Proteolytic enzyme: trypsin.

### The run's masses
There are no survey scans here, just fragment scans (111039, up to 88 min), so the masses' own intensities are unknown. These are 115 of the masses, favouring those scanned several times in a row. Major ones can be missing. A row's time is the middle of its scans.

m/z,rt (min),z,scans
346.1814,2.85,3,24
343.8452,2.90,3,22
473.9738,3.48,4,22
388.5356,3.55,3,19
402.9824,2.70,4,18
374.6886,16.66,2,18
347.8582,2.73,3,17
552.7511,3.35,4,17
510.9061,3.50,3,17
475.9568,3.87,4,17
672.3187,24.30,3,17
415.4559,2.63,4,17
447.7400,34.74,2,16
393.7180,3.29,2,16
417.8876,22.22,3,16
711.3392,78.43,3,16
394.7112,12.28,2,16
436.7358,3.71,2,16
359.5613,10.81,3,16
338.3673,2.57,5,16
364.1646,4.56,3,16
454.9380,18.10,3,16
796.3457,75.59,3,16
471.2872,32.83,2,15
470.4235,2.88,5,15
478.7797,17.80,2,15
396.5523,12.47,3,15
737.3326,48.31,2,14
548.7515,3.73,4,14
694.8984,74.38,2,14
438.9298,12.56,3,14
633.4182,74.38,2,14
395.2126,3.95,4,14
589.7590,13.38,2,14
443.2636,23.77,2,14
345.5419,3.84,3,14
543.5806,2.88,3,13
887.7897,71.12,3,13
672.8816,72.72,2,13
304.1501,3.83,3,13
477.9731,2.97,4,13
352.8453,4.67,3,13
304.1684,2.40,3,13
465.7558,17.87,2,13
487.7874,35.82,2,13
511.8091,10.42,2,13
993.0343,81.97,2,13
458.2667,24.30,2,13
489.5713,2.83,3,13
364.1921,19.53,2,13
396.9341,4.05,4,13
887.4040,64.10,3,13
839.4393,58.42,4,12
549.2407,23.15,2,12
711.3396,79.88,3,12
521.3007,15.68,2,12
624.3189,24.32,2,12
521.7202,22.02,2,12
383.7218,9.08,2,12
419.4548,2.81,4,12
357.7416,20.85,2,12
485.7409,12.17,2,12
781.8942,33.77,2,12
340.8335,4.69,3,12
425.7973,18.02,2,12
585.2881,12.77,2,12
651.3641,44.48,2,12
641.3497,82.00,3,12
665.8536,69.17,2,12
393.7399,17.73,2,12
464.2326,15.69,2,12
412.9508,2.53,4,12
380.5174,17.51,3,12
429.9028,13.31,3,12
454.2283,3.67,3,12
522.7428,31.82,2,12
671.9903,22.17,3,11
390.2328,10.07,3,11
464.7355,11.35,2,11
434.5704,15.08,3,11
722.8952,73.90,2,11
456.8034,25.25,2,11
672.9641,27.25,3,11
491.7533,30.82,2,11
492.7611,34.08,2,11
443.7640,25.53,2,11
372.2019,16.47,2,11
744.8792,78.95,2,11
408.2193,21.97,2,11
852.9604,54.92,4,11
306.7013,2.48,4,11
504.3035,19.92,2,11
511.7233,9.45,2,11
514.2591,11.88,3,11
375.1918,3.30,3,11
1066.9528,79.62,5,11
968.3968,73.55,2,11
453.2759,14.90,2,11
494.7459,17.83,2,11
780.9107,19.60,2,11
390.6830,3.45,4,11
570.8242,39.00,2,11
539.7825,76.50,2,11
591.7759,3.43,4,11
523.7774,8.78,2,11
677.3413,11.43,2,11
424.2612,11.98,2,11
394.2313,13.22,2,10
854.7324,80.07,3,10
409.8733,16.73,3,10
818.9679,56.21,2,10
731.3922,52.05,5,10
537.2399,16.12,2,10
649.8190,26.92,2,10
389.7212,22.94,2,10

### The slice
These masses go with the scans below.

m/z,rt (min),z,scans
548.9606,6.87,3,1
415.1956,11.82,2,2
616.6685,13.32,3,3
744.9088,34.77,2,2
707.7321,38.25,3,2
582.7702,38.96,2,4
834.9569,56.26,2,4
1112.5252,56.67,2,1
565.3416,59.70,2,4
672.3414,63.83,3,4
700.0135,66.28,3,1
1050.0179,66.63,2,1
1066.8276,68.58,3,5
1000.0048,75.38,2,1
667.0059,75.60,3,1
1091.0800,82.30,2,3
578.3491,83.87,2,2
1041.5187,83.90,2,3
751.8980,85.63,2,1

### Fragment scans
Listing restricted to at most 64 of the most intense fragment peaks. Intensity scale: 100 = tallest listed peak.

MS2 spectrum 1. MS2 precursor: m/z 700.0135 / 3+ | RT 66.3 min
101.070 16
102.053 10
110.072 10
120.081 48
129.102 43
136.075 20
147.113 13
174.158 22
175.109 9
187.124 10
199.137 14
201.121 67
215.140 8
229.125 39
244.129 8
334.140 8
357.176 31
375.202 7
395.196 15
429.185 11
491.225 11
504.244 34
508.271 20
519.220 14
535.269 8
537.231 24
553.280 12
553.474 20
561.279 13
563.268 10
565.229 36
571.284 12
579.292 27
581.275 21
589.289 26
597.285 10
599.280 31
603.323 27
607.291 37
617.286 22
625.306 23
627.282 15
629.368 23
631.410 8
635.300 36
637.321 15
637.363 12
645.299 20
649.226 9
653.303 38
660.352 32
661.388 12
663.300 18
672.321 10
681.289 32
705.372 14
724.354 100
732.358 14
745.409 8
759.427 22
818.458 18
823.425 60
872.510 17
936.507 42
Fragment matches: 147.113 (y1 +K), 395.196 (y3 +M[Oxidation]T), 637.321 (y5 +EI), 724.354 (y6 +S), 823.425 (y7 +V), 936.507 (y8 +L), 357.176 (b3 +DIQ), 504.244 (b4 +F), 732.358 (b6 +VE), 129.102 (y1-H2O), 660.352 (y6-CH4SO), 759.427 (y7-CH4SO), 872.510 (y8-CH4SO), 201.121 (a2), 375.202 (int(QFV)), 101.070 (Imm-Q), 120.081 (Imm-F)
First choice: DIQFVEDN[Deamidated]SLLVSEIM[Oxidation]TK
Est. probability: 0.80
Other possibilities: DIQFVEDNSLLVSEIM[Oxidation]TK as its M+1 isotope, probability 0.05

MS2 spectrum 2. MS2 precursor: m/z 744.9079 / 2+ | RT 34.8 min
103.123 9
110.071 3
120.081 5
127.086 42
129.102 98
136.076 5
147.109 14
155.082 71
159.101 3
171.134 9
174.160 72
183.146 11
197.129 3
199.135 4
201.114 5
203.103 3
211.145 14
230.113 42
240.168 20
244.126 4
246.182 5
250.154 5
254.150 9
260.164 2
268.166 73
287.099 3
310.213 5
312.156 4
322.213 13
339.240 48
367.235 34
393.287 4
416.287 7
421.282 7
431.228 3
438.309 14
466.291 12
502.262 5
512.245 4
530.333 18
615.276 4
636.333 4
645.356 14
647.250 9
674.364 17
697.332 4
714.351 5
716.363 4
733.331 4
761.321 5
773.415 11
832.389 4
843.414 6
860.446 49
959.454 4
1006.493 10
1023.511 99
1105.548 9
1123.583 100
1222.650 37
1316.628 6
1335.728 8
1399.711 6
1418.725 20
Fragment matches: 246.182 (y2 +VK), 416.287 (y4 +GL), 530.333 (y5 +N), 645.356 (y6 +D), 773.415 (y7 +Q), 860.446 (y8 +S), 1023.511 (y9 +Y), 155.082 (b2 +GP), 268.166 (b3 +L), 367.235 (b4 +V), 129.102 (y1-H2O), 843.414 (y8-NH3), 1006.493 (y9-NH3), 1105.548 (y10-NH3), 250.154 (b3-H2O), 127.086 (a2), 240.168 (a3), 339.240 (a4), 211.145 (int(PL)), 287.099 (int(DNG)), 310.213 (int(PLV)), 136.076 (Imm-Y)
First choice: GPLVVYSQDNGLVK
Est. probability: 0.99

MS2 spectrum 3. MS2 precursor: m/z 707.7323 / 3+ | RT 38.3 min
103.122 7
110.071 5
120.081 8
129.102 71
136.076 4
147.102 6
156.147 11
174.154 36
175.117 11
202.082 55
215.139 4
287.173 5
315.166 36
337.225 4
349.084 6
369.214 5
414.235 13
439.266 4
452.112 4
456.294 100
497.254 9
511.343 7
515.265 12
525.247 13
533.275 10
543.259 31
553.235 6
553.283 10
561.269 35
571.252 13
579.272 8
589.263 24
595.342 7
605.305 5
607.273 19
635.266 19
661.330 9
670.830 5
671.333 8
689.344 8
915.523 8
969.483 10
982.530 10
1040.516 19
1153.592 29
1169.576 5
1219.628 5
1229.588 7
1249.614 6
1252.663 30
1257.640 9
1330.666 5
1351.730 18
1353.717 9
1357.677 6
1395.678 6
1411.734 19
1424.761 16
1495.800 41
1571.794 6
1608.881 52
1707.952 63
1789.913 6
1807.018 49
Fragment matches: 175.117 (y1 +R), 456.294 (y4 +PAL), 982.530 (y9), 1353.717 (y12 +TNR), 1424.761 (y13 +A), 1495.800 (y14 +A), 1608.881 (y15 +I), 1707.952 (y16 +V), 1807.018 (y17 +V), 202.082 (b2 +SN), 315.166 (b3 +I), 414.235 (b4 +V), 439.266 (y4-NH3), 287.173 (a3)
First choice: SNIVVIAATNRPNSIDPALR
Est. probability: 0.99

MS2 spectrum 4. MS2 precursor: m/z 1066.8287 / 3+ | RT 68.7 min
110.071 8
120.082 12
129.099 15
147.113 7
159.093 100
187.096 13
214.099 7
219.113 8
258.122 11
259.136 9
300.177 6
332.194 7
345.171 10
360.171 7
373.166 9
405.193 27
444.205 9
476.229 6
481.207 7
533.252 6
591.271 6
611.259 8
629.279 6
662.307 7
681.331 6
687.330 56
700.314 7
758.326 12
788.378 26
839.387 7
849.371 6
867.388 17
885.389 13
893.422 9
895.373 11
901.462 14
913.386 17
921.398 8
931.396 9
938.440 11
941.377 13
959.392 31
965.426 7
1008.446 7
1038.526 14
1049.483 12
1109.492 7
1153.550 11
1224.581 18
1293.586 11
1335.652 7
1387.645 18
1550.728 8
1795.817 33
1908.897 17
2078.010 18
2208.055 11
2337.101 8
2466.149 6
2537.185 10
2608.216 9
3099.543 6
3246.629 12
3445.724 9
Fragment matches: 147.113 (y1 +K), 332.194 (y3 +NA), 687.330 (y6 +PEE), 788.378 (y7 +T), 901.462 (y8 +L), 1038.526 (y9 +H), 1153.550 (y10 +D), 1224.581 (y11 +A), 1387.645 (y12 +Y), 1550.728 (y13 +Y), 1795.817 (y16 +GST), 1908.897 (y17 +L), 2208.055 (y20 +EGL), 2337.101 (y21 +E), 2466.149 (y22 +E), 2537.185 (y23 +A), 2608.216 (y24 +A), 219.113 (b2 +FA), 405.193 (b3 +W), 591.271 (b4 +W), 662.307 (b5 +A), 444.205 (y4-NH3), 258.122 (int(AW)), 345.171 (int(WW-CO)), 373.166 (int(WW)), 110.071 (Imm-H), 120.082 (Imm-F), 159.093 (Imm-W)
First choice: FAWWAAEEEGLLGSTYYADHLTPEENAK
Est. probability: 0.99

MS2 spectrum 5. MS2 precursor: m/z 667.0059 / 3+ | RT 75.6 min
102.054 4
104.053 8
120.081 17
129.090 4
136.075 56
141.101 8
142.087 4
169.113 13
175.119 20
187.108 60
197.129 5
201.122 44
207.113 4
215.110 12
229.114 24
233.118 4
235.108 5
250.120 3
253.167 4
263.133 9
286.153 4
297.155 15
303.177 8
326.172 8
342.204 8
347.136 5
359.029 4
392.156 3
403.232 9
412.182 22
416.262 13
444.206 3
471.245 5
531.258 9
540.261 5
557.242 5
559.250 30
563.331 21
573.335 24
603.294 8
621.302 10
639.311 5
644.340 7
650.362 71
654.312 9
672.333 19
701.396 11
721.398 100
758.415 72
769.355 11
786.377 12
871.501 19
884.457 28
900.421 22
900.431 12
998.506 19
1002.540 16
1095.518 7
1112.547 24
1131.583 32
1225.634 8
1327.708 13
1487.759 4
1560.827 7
Fragment matches: 175.119 (y1 +R), 403.232 (y3 +ID), 573.335 (y5 +GI), 701.396 (y6 +Q), 758.415 (y7 +G), 871.501 (y8 +L), 1002.540 (y9 +M), 1131.583 (y10 +E), 1327.708 (y12 +PV), 342.204 (b3 +DII), 471.245 (b4 +E), 540.261 (b5-H2O), 654.312 (b6-H2O), 201.122 (a2), 326.172 (int(PVE)), 444.206 (int(IESN)), 102.054 (Imm-E), 104.053 (Imm-M)
First choice: DIIESNPVEMLGQGIIDR
Est. probability: 0.90
Apparently also in the isolation window: DVPAQDFINNYASFLQR/3 at m/z 666.66, with 303.177 (y2), 416.262 (y3), 563.331 (y4), 650.362 (y5), 721.398 (y6), 998.506 (y8), 1112.547 (y9), 1225.634 (y10)

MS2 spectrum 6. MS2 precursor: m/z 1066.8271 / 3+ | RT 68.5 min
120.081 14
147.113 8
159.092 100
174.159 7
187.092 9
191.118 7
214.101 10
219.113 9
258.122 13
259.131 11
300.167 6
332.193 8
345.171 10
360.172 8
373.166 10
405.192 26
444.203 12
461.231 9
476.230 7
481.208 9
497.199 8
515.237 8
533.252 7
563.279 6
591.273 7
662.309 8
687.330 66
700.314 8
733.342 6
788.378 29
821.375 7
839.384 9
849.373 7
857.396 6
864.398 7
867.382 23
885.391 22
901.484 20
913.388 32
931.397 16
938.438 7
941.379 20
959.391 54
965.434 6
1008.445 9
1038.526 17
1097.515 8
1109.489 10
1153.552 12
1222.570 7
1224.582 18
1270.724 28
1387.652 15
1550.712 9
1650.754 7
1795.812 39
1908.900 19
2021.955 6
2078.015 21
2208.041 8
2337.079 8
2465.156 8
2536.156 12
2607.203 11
The same precursor as scan 4 and at about the same time. The peaks in common include scan 4's y10, y11, y12, y13, y16, y17, y20 and y21.
Fragment matches: 147.113 (y1 +K), 332.193 (y3 +NA), 461.231 (y4 +E), 687.330 (y6 +PE), 788.378 (y7 +T), 1038.526 (y9 +HL), 1153.552 (y10 +D), 1224.582 (y11 +A), 1387.652 (y12 +Y), 1550.712 (y13 +Y), 1795.812 (y16 +GST), 1908.900 (y17 +L), 2021.955 (y18 +L), 2208.041 (y20 +EG), 2337.079 (y21 +E), 219.113 (b2 +FA), 405.192 (b3 +W), 591.273 (b4 +W), 662.309 (b5 +A), 733.342 (b6 +A), 444.203 (y4-NH3), 191.118 (a2), 563.279 (a4), 258.122 (int(AW)), 345.171 (int(WW-CO)), 373.166 (int(WW)), 515.237 (int(AWWA)), 120.081 (Imm-F), 159.092 (Imm-W)
First choice: FAWWAAEEEGLLGSTYYADHLTPEENAK
Est. probability: 0.99

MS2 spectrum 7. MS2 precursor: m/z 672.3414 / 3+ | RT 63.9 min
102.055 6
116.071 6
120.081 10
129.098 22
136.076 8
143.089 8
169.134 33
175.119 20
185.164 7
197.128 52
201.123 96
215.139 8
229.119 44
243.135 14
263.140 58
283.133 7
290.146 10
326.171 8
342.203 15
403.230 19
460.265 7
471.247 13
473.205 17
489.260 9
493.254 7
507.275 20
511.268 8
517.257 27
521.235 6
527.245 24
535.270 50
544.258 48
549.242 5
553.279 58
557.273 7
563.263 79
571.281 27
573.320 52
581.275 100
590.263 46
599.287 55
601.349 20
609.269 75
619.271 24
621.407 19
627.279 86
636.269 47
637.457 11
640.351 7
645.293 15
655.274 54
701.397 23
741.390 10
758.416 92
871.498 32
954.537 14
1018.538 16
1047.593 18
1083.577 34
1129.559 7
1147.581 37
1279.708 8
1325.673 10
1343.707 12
Relative to scan 5, the neutral mass is about 16.01 Da heavier. Recurring here: scan 5's b3, b4, y1, y3, y6, y7 and y8. Shifted by that mass: scan 5's y9 to 1018.538, y10 to 1147.581, y12 to 1343.707.
Fragment matches: 175.119 (y1 +R), 290.146 (y2 +D), 403.230 (y3 +I), 701.397 (y6 +QGI), 758.416 (y7 +G), 871.498 (y8 +L), 1018.538 (y9 +M[Oxidation]), 1147.581 (y10 +E), 1343.707 (y12 +PV), 229.119 (b2 +DI), 342.203 (b3 +I), 471.247 (b4 +E), 741.390 (y7-NH3), 954.537 (y9-CH4SO), 1083.577 (y10-CH4SO), 1129.559 (y10-H2O), 1279.708 (y12-CH4SO), 201.123 (a2), 326.171 (int(PVE)), 473.205 (int(PVEM[Oxidation])), 102.055 (Imm-E)
First choice: DIIESNPVEM[Oxidation]LGQGIIDR
Est. probability: 0.99

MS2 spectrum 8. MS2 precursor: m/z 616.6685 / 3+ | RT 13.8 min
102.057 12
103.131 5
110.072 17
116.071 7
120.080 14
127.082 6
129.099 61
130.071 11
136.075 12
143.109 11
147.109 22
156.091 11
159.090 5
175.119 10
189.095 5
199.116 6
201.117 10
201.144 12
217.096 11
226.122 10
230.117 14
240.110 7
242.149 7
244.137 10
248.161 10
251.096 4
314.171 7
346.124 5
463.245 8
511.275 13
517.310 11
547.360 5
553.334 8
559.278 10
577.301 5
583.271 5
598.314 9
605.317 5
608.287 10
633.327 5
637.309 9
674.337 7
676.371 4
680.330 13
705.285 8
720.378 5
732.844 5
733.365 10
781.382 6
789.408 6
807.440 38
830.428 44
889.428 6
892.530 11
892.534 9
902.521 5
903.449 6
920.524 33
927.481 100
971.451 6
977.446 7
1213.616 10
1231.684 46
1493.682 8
Fragment matches: 248.161 (y2 +TK), 605.317 (y5 +EVE), 830.428 (y7 +PQ), 927.481 (y8 +P), 807.440 (b7), 920.524 (b8 +I), 116.071 (y2-NH3++), 902.521 (b8-H2O), 892.530 (a8), 583.271 (int(PQEVE)), 680.330 (int(PPQEVE)), 102.057 (Imm-E), 110.072 (Imm-H)
First choice: KLEHELGIPPQEVETK as its M+1 isotope
Est. probability: 0.90

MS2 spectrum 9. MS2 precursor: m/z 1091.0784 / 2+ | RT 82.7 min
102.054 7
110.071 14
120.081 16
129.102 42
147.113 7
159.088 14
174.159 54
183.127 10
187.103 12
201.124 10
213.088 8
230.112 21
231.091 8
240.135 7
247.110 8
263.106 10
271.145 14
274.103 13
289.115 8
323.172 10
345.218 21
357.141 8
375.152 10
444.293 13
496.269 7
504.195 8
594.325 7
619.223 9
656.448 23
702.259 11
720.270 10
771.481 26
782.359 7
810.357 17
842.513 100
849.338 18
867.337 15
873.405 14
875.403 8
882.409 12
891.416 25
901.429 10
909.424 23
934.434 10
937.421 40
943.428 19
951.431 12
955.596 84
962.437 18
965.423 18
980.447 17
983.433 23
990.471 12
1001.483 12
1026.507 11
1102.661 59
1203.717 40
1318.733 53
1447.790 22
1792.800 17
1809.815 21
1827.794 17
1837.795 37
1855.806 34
Fragment matches: none made
First choice: not identified

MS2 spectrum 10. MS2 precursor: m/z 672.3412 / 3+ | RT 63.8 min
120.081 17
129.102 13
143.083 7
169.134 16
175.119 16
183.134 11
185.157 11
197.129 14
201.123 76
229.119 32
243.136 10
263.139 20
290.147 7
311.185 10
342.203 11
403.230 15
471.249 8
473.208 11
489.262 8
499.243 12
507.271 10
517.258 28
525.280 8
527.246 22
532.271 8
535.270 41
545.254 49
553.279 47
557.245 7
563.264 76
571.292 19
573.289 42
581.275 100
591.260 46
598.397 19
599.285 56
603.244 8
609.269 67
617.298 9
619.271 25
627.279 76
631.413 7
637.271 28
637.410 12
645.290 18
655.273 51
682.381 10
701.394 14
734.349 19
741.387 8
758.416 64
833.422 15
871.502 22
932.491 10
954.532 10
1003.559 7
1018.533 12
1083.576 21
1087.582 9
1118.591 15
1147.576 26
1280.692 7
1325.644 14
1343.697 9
The same precursor as scan 7 and at about the same time. The peaks in common include that scan's y2, y3, y6, y7, y8, y9, y10 and y12.
Fragment matches: 175.119 (y1 +R), 290.147 (y2 +D), 403.230 (y3 +I), 701.394 (y6 +QGI), 758.416 (y7 +G), 871.502 (y8 +L), 1018.533 (y9 +M[Oxidation]), 1147.576 (y10 +E), 1343.697 (y12 +PV), 229.119 (b2 +DI), 342.203 (b3 +I), 471.249 (b4 +E), 741.387 (y7-NH3), 954.532 (y9-CH4SO), 1083.576 (y10-CH4SO), 201.123 (a2), 473.208 (int(PVEM[Oxidation]))
First choice: DIIESNPVEM[Oxidation]LGQGIIDR
Est. probability: 0.99

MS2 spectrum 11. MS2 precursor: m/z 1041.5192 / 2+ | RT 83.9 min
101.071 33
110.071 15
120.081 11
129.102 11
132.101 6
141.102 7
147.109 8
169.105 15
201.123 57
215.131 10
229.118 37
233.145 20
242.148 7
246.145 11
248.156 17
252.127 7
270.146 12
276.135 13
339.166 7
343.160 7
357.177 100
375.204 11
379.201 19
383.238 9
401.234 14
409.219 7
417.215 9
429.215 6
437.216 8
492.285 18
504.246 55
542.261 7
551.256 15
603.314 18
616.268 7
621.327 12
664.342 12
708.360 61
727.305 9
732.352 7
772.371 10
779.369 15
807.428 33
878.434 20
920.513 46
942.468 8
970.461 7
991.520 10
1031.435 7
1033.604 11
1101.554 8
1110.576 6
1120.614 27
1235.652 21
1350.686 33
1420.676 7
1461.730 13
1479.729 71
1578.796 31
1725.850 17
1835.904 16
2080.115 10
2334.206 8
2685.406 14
Fragment matches: 379.201 (y3 +MTK), 492.285 (y4 +I), 621.327 (y5 +E), 708.360 (y6 +S), 807.428 (y7 +V), 920.513 (y8 +L), 1033.604 (y9 +L), 1235.652 (y11 +N[Deamidated]S), 1350.686 (y12 +D), 1479.729 (y13 +E), 1578.796 (y14 +V), 1725.850 (y15 +F), 229.118 (b2 +DI), 357.177 (b3 +Q), 504.246 (b4 +F), 603.314 (b5 +V), 732.352 (b6 +E), 129.102 (y1-H2O), 1835.904 (y16-H2O), 339.166 (b3-H2O), 1031.435 (b9-H2O), 201.123 (a2), 242.148 (int(IQ)), 276.135 (int(QF)), 375.204 (int(QFV)), 101.071 (Imm-Q), 120.081 (Imm-F)
First choice: DIQFVEDN[Deamidated]SLLVSEIMTK
Est. probability: 0.99

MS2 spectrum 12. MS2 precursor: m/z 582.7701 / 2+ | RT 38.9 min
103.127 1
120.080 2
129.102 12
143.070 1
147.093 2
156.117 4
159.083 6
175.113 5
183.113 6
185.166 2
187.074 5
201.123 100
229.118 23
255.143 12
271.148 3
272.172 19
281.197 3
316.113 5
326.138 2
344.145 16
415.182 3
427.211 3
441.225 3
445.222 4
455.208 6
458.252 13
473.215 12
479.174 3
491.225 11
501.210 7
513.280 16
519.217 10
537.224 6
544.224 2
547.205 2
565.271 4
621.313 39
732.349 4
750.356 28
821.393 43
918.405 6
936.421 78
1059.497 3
Fragment matches: 272.172 (y2 +PR), 458.252 (y3 +W), 621.313 (y4 +Y), 750.356 (y5 +E), 821.393 (y6 +A), 936.421 (y7 +D), 229.118 (b2 +DL), 344.145 (b3 +D), 415.182 (b4 +A), 544.224 (b5 +E), 255.143 (y2-NH3), 441.225 (y3-NH3), 732.349 (y5-H2O), 918.405 (y7-H2O), 326.138 (b3-H2O), 201.123 (a2), 316.113 (int(DAE)), 479.174 (int(DAEY))
First choice: DLDAEYWPR
Est. probability: 0.99

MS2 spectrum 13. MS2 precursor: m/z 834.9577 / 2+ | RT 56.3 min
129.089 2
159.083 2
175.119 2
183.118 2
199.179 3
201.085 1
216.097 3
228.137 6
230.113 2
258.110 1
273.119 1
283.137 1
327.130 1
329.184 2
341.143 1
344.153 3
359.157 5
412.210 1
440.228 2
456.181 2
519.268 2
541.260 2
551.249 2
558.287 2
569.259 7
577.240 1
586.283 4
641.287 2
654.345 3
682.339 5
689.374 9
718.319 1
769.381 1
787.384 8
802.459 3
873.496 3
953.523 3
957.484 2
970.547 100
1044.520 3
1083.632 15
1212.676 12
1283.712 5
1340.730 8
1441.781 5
Fragment matches: none made
First choice: no reliable match

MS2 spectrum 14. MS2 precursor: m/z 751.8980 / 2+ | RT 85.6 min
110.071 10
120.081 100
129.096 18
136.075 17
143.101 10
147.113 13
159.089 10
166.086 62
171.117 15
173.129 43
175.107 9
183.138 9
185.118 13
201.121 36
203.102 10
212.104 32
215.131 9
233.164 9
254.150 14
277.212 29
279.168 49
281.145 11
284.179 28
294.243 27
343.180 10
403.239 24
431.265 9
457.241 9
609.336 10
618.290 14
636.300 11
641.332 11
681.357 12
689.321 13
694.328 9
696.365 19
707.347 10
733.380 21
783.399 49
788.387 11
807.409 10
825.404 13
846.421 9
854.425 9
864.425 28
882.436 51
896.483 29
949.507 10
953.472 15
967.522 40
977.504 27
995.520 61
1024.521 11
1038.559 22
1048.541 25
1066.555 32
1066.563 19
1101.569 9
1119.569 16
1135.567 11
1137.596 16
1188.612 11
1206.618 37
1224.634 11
Fragment matches: 166.086 (y1 +F), 279.168 (y2 +L), 431.265 (b4), 681.357 (b6 +SY), 825.404 (b8 +GS), 882.436 (b9 +G), 995.520 (b10 +L), 1066.555 (b11 +A), 1137.596 (b12 +A), 1224.634 (b13 +S), 807.409 (b8-H2O), 864.425 (b9-H2O), 977.504 (b10-H2O), 1048.541 (b11-H2O), 1206.618 (b13-H2O), 967.522 (a10), 1038.559 (a11), 173.129 (int(SL-CO)), 201.121 (int(SL)), 120.081 (Imm-F), 136.075 (Imm-Y)
First choice: IGLFSYGSGLAASLF
Est. probability: 0.99

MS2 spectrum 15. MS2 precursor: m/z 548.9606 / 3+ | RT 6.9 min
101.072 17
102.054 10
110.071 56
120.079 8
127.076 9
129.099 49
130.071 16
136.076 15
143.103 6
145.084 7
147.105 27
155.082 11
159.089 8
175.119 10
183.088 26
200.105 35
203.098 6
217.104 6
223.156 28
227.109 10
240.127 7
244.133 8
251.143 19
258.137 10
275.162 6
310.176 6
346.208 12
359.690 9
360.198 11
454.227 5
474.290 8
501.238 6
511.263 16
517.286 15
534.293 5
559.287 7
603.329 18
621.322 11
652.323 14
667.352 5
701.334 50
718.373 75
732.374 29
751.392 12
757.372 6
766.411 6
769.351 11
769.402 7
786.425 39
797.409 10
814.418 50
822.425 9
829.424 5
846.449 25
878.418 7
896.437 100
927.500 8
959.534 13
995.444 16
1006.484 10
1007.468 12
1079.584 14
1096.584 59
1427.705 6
Fragment matches: 346.208 (y4), 534.293 (y6 +ST), 621.322 (y7 +S), 718.373 (y8 +P), 359.690 (y8++), 701.334 (b8), 814.418 (b9 +I), 927.500 (b10 +I), 1427.705 (b16), 127.076 (b3-H2O++), 786.425 (a9), 200.105 (int(GAA))
First choice: GGRTASGNIIPSSTGAAK
Est. probability: 0.90
Apparently also in the isolation window: HINTWVAQK/2 at m/z 548.80, with 652.323 (b5), 751.392 (b6), 822.425 (b7), 846.449 (y7), 959.534 (y8)

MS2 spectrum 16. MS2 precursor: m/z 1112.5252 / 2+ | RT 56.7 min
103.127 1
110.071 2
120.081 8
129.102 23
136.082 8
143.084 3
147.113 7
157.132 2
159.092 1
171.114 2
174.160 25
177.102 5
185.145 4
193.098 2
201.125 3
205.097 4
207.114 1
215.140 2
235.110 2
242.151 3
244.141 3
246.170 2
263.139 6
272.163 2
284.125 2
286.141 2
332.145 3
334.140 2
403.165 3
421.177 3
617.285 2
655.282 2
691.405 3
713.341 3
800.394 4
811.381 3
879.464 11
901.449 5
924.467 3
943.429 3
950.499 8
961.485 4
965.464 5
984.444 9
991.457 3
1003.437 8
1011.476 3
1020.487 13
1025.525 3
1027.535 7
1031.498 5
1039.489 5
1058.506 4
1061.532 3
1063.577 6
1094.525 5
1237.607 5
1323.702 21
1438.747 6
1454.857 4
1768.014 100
Fragment matches: 147.113 (y1 +K), 691.405 (y7), 879.464 (y9 +GM), 950.499 (y10 +A), 1063.577 (y11 +L), 1323.702 (y13 +PY), 1438.747 (y14 +D), 901.449 (y17++ +FSE), 205.097 (b2 +GF), 334.140 (b3 +E), 421.177 (b4 +S), 655.282 (b6 +FS), 129.102 (y1-H2O), 403.165 (b4-H2O), 177.102 (a2), 242.151 (int(LAG)), 120.081 (Imm-F)
First choice: GFESFSEDPYLAGMATSSVVK as its M+2 isotope
Est. probability: 0.99

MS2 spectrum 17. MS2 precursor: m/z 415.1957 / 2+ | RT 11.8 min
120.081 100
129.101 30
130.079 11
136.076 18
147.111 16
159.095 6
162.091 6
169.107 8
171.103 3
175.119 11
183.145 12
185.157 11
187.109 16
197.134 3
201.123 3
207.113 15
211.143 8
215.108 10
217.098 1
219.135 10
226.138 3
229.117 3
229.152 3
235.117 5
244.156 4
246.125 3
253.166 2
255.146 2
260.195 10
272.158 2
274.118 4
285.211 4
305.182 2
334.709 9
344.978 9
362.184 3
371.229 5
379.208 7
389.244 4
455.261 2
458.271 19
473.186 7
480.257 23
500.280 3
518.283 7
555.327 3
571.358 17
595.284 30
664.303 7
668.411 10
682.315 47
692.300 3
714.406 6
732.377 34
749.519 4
Fragment matches: 175.119 (y1 +R), 379.208 (y3 +FG), 480.257 (y4 +T), 595.284 (y5 +D), 682.315 (y6 +S), 362.184 (y3-NH3), 664.303 (y6-H2O), 217.098 (b2-H2O), 207.113 (a2), 120.081 (Imm-F)
First choice: FSDTFGR
Est. probability: 0.99

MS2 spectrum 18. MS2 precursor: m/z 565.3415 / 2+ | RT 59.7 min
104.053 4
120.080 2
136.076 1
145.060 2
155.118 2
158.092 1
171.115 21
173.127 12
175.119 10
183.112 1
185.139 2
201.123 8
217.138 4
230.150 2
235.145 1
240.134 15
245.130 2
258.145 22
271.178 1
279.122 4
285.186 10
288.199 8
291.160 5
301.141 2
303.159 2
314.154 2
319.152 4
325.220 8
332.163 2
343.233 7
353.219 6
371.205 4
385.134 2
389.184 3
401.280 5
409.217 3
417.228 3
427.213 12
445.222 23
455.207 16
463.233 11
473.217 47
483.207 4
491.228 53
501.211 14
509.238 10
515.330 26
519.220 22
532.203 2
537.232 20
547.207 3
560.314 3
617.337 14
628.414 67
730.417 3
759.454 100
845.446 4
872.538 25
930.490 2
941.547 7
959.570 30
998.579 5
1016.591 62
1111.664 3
Fragment matches: 175.119 (y1 +R), 288.199 (y2 +L), 515.330 (y4 +NI), 628.414 (y5 +L), 759.454 (y6 +M), 872.538 (y7 +L), 959.570 (y8 +S), 1016.591 (y9 +G), 171.115 (b2 +LG), 258.145 (b3 +S), 158.092 (y1-NH3), 271.178 (y2-NH3), 998.579 (y9-H2O), 240.134 (b3-H2O), 353.219 (b4-H2O), 230.150 (a3), 145.060 (int(GS)), 173.127 (int(SL-CO)), 183.112 (int(SL-H2O)), 201.123 (int(SL)), 217.138 (int(LM-CO)), 245.130 (int(LM)), 314.154 (int(SLM-H2O)), 332.163 (int(SLM)), 389.184 (int(GSLM)), 104.053 (Imm-M)
First choice: LGSLMLNILR
Est. probability: 0.99

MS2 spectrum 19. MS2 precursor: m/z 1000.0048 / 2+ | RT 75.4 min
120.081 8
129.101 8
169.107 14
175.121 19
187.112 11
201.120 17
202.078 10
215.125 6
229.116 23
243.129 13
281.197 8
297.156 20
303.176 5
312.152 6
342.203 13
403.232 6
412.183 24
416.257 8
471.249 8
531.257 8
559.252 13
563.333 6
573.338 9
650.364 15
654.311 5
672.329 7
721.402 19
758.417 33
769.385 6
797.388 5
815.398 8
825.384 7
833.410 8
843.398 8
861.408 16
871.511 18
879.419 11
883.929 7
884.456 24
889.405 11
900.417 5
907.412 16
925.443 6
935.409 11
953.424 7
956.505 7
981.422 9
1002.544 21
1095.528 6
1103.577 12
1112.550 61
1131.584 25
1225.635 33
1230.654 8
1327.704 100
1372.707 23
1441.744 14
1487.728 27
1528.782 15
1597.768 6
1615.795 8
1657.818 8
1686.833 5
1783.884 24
Same neutral mass as scan 5, at another charge and at about the same time. Recurring here: scan 5's y1, y3, y5, y7, y8, y9, y10 and y12.
Fragment matches: 175.121 (y1 +R), 403.232 (y3 +ID), 573.338 (y5 +GI), 758.417 (y7 +GQ), 871.511 (y8 +L), 1002.544 (y9 +M), 1131.584 (y10 +E), 1230.654 (y11 +V), 1327.704 (y12 +P), 1441.744 (y13 +N), 1528.782 (y14 +S), 1657.818 (y15 +E), 229.116 (b2 +DI), 342.203 (b3 +I), 471.249 (b4 +E), 672.329 (b6 +SN), 769.385 (b7 +P), 654.311 (b6-H2O), 201.120 (a2)
First choice: DIIESNPVEMLGQGIIDR
Est. probability: 0.90

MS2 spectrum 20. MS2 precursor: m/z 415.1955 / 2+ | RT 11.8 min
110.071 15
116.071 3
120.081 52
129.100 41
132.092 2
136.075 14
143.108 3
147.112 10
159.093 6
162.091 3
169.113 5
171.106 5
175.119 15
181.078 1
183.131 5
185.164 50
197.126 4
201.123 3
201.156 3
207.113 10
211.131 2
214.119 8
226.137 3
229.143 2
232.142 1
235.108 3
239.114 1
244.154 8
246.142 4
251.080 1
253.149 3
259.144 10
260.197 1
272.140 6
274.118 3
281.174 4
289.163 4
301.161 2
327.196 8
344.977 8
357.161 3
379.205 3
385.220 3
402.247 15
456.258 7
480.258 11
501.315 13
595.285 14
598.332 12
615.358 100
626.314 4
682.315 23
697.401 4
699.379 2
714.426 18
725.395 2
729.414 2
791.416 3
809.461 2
The same precursor as scan 17 and at about the same time. Shared peaks include scan 17's y1, y3, y4, y5 and y6.
Fragment matches: 175.119 (y1 +R), 232.142 (y2 +G), 379.205 (y3 +F), 480.258 (y4 +T), 595.285 (y5 +D), 682.315 (y6 +S), 235.108 (b2 +FS), 207.113 (a2), 120.081 (Imm-F)
First choice: FSDTFGR
Est. probability: 0.99

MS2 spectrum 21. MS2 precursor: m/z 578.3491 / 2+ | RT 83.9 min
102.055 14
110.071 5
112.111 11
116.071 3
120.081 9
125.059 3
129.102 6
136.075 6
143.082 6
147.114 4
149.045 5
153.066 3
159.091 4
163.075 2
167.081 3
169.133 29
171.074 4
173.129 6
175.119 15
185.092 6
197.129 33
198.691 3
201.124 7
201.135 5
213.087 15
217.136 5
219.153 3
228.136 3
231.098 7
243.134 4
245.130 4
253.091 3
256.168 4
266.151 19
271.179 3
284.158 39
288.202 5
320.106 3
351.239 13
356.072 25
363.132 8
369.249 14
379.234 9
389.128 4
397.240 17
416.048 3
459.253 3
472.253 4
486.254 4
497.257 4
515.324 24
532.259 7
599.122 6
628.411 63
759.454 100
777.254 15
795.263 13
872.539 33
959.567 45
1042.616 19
Relative to scan 18, the neutral mass is about 26.02 Da heavier. The peaks in common include that scan's y1, y2, y4, y5, y6, y7 and y8. Shifted by that mass: scan 18's b2 to 197.129, b3 to 284.158.
Fragment matches: 175.119 (y1 +R), 288.202 (y2 +L), 515.324 (y4 +NI), 628.411 (y5 +L), 759.454 (y6 +M), 872.539 (y7 +L), 959.567 (y8 +S), 197.129 (b2 +[Delta:H(2)C(2)]-LG), 284.158 (b3 +S), 397.240 (b4 +L), 271.179 (y2-NH3), 266.151 (b3-H2O), 379.234 (b4-H2O), 112.111 (a1), 169.133 (a2), 256.168 (a3), 369.249 (a4), 173.129 (int(SL-CO)), 201.124 (int(SL)), 217.136 (int(LM-CO)), 245.130 (int(LM))
First choice: [Delta:H(2)C(2)]-LGSLMLNILR
Est. probability: 0.80
Other possibilities: something unlisted, probability 0.20

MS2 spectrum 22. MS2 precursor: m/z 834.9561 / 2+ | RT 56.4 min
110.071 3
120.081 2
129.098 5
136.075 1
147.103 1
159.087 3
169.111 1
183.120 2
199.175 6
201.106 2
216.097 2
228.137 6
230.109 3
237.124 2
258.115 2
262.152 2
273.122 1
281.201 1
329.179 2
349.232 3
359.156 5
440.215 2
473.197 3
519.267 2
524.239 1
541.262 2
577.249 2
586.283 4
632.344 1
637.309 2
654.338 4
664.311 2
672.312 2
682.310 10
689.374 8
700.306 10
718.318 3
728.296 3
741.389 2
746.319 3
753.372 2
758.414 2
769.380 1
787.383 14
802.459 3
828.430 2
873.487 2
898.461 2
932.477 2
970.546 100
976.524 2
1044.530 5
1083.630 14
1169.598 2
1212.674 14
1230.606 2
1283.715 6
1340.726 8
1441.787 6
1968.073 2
Fragment matches: none made
First choice: not identified

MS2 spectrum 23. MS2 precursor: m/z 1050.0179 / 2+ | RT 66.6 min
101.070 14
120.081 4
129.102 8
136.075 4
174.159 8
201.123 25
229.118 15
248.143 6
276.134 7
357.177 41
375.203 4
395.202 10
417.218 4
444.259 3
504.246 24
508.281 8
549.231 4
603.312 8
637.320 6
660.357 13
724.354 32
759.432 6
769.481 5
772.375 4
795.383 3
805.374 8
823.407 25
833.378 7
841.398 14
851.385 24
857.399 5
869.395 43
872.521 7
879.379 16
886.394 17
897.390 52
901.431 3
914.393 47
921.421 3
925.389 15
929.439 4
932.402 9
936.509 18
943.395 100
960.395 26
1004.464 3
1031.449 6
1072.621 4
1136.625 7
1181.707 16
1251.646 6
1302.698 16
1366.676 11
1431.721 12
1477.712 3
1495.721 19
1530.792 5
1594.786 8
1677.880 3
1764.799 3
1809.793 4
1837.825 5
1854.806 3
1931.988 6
Fragment matches: 508.281 (y4), 637.320 (y5 +E), 724.354 (y6 +S), 936.509 (y8 +LV), 1136.625 (y10 +SL), 1251.646 (y11 +N[Deamidated]), 1366.676 (y12 +D), 1495.721 (y13 +E), 1594.786 (y14 +V), 229.118 (b2 +DI), 357.177 (b3 +Q), 504.246 (b4 +F), 603.312 (b5 +V), 129.102 (y1-H2O), 660.357 (y6-CH4SO), 1072.621 (y10-CH4SO), 1431.721 (y13-CH4SO), 1477.712 (y13-H2O), 1530.792 (y14-CH4SO), 201.123 (a2), 375.203 (int(QFV)), 101.070 (Imm-Q), 120.081 (Imm-F)
First choice: DIQFVEDN[Deamidated]SLLVSEIM[Oxidation]TK as its M+1 isotope
Est. probability: 0.90

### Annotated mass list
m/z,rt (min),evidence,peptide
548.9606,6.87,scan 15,GGRTASGNIIPSSTGAAK
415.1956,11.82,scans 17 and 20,FSDTFGR
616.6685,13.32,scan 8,KLEHELGIPPQEVETK as its M+1 isotope
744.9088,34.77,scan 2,GPLVVYSQDNGLVK
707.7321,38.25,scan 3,SNIVVIAATNRPNSIDPALR
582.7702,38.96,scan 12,DLDAEYWPR
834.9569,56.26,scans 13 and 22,unknown
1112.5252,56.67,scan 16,GFESFSEDPYLAGMATSSVVK as its M+2 isotope
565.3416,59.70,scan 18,LGSLMLNILR
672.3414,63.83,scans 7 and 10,DIIESNPVEM[Oxidation]LGQGIIDR
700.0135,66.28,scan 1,DIQFVEDN[Deamidated]SLLVSEIM[Oxidation]TK (uncertain)
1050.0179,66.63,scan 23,DIQFVEDN[Deamidated]SLLVSEIM[Oxidation]TK as its M+1 isotope
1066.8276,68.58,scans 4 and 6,FAWWAAEEEGLLGSTYYADHLTPEENAK
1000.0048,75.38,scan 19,DIIESNPVEMLGQGIIDR
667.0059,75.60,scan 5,DIIESNPVEMLGQGIIDR
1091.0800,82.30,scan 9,unknown
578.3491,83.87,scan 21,[Delta:H(2)C(2)]-LGSLMLNILR (uncertain)
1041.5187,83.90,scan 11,DIQFVEDN[Deamidated]SLLVSEIMTK
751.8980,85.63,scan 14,IGLFSYGSGLAASLF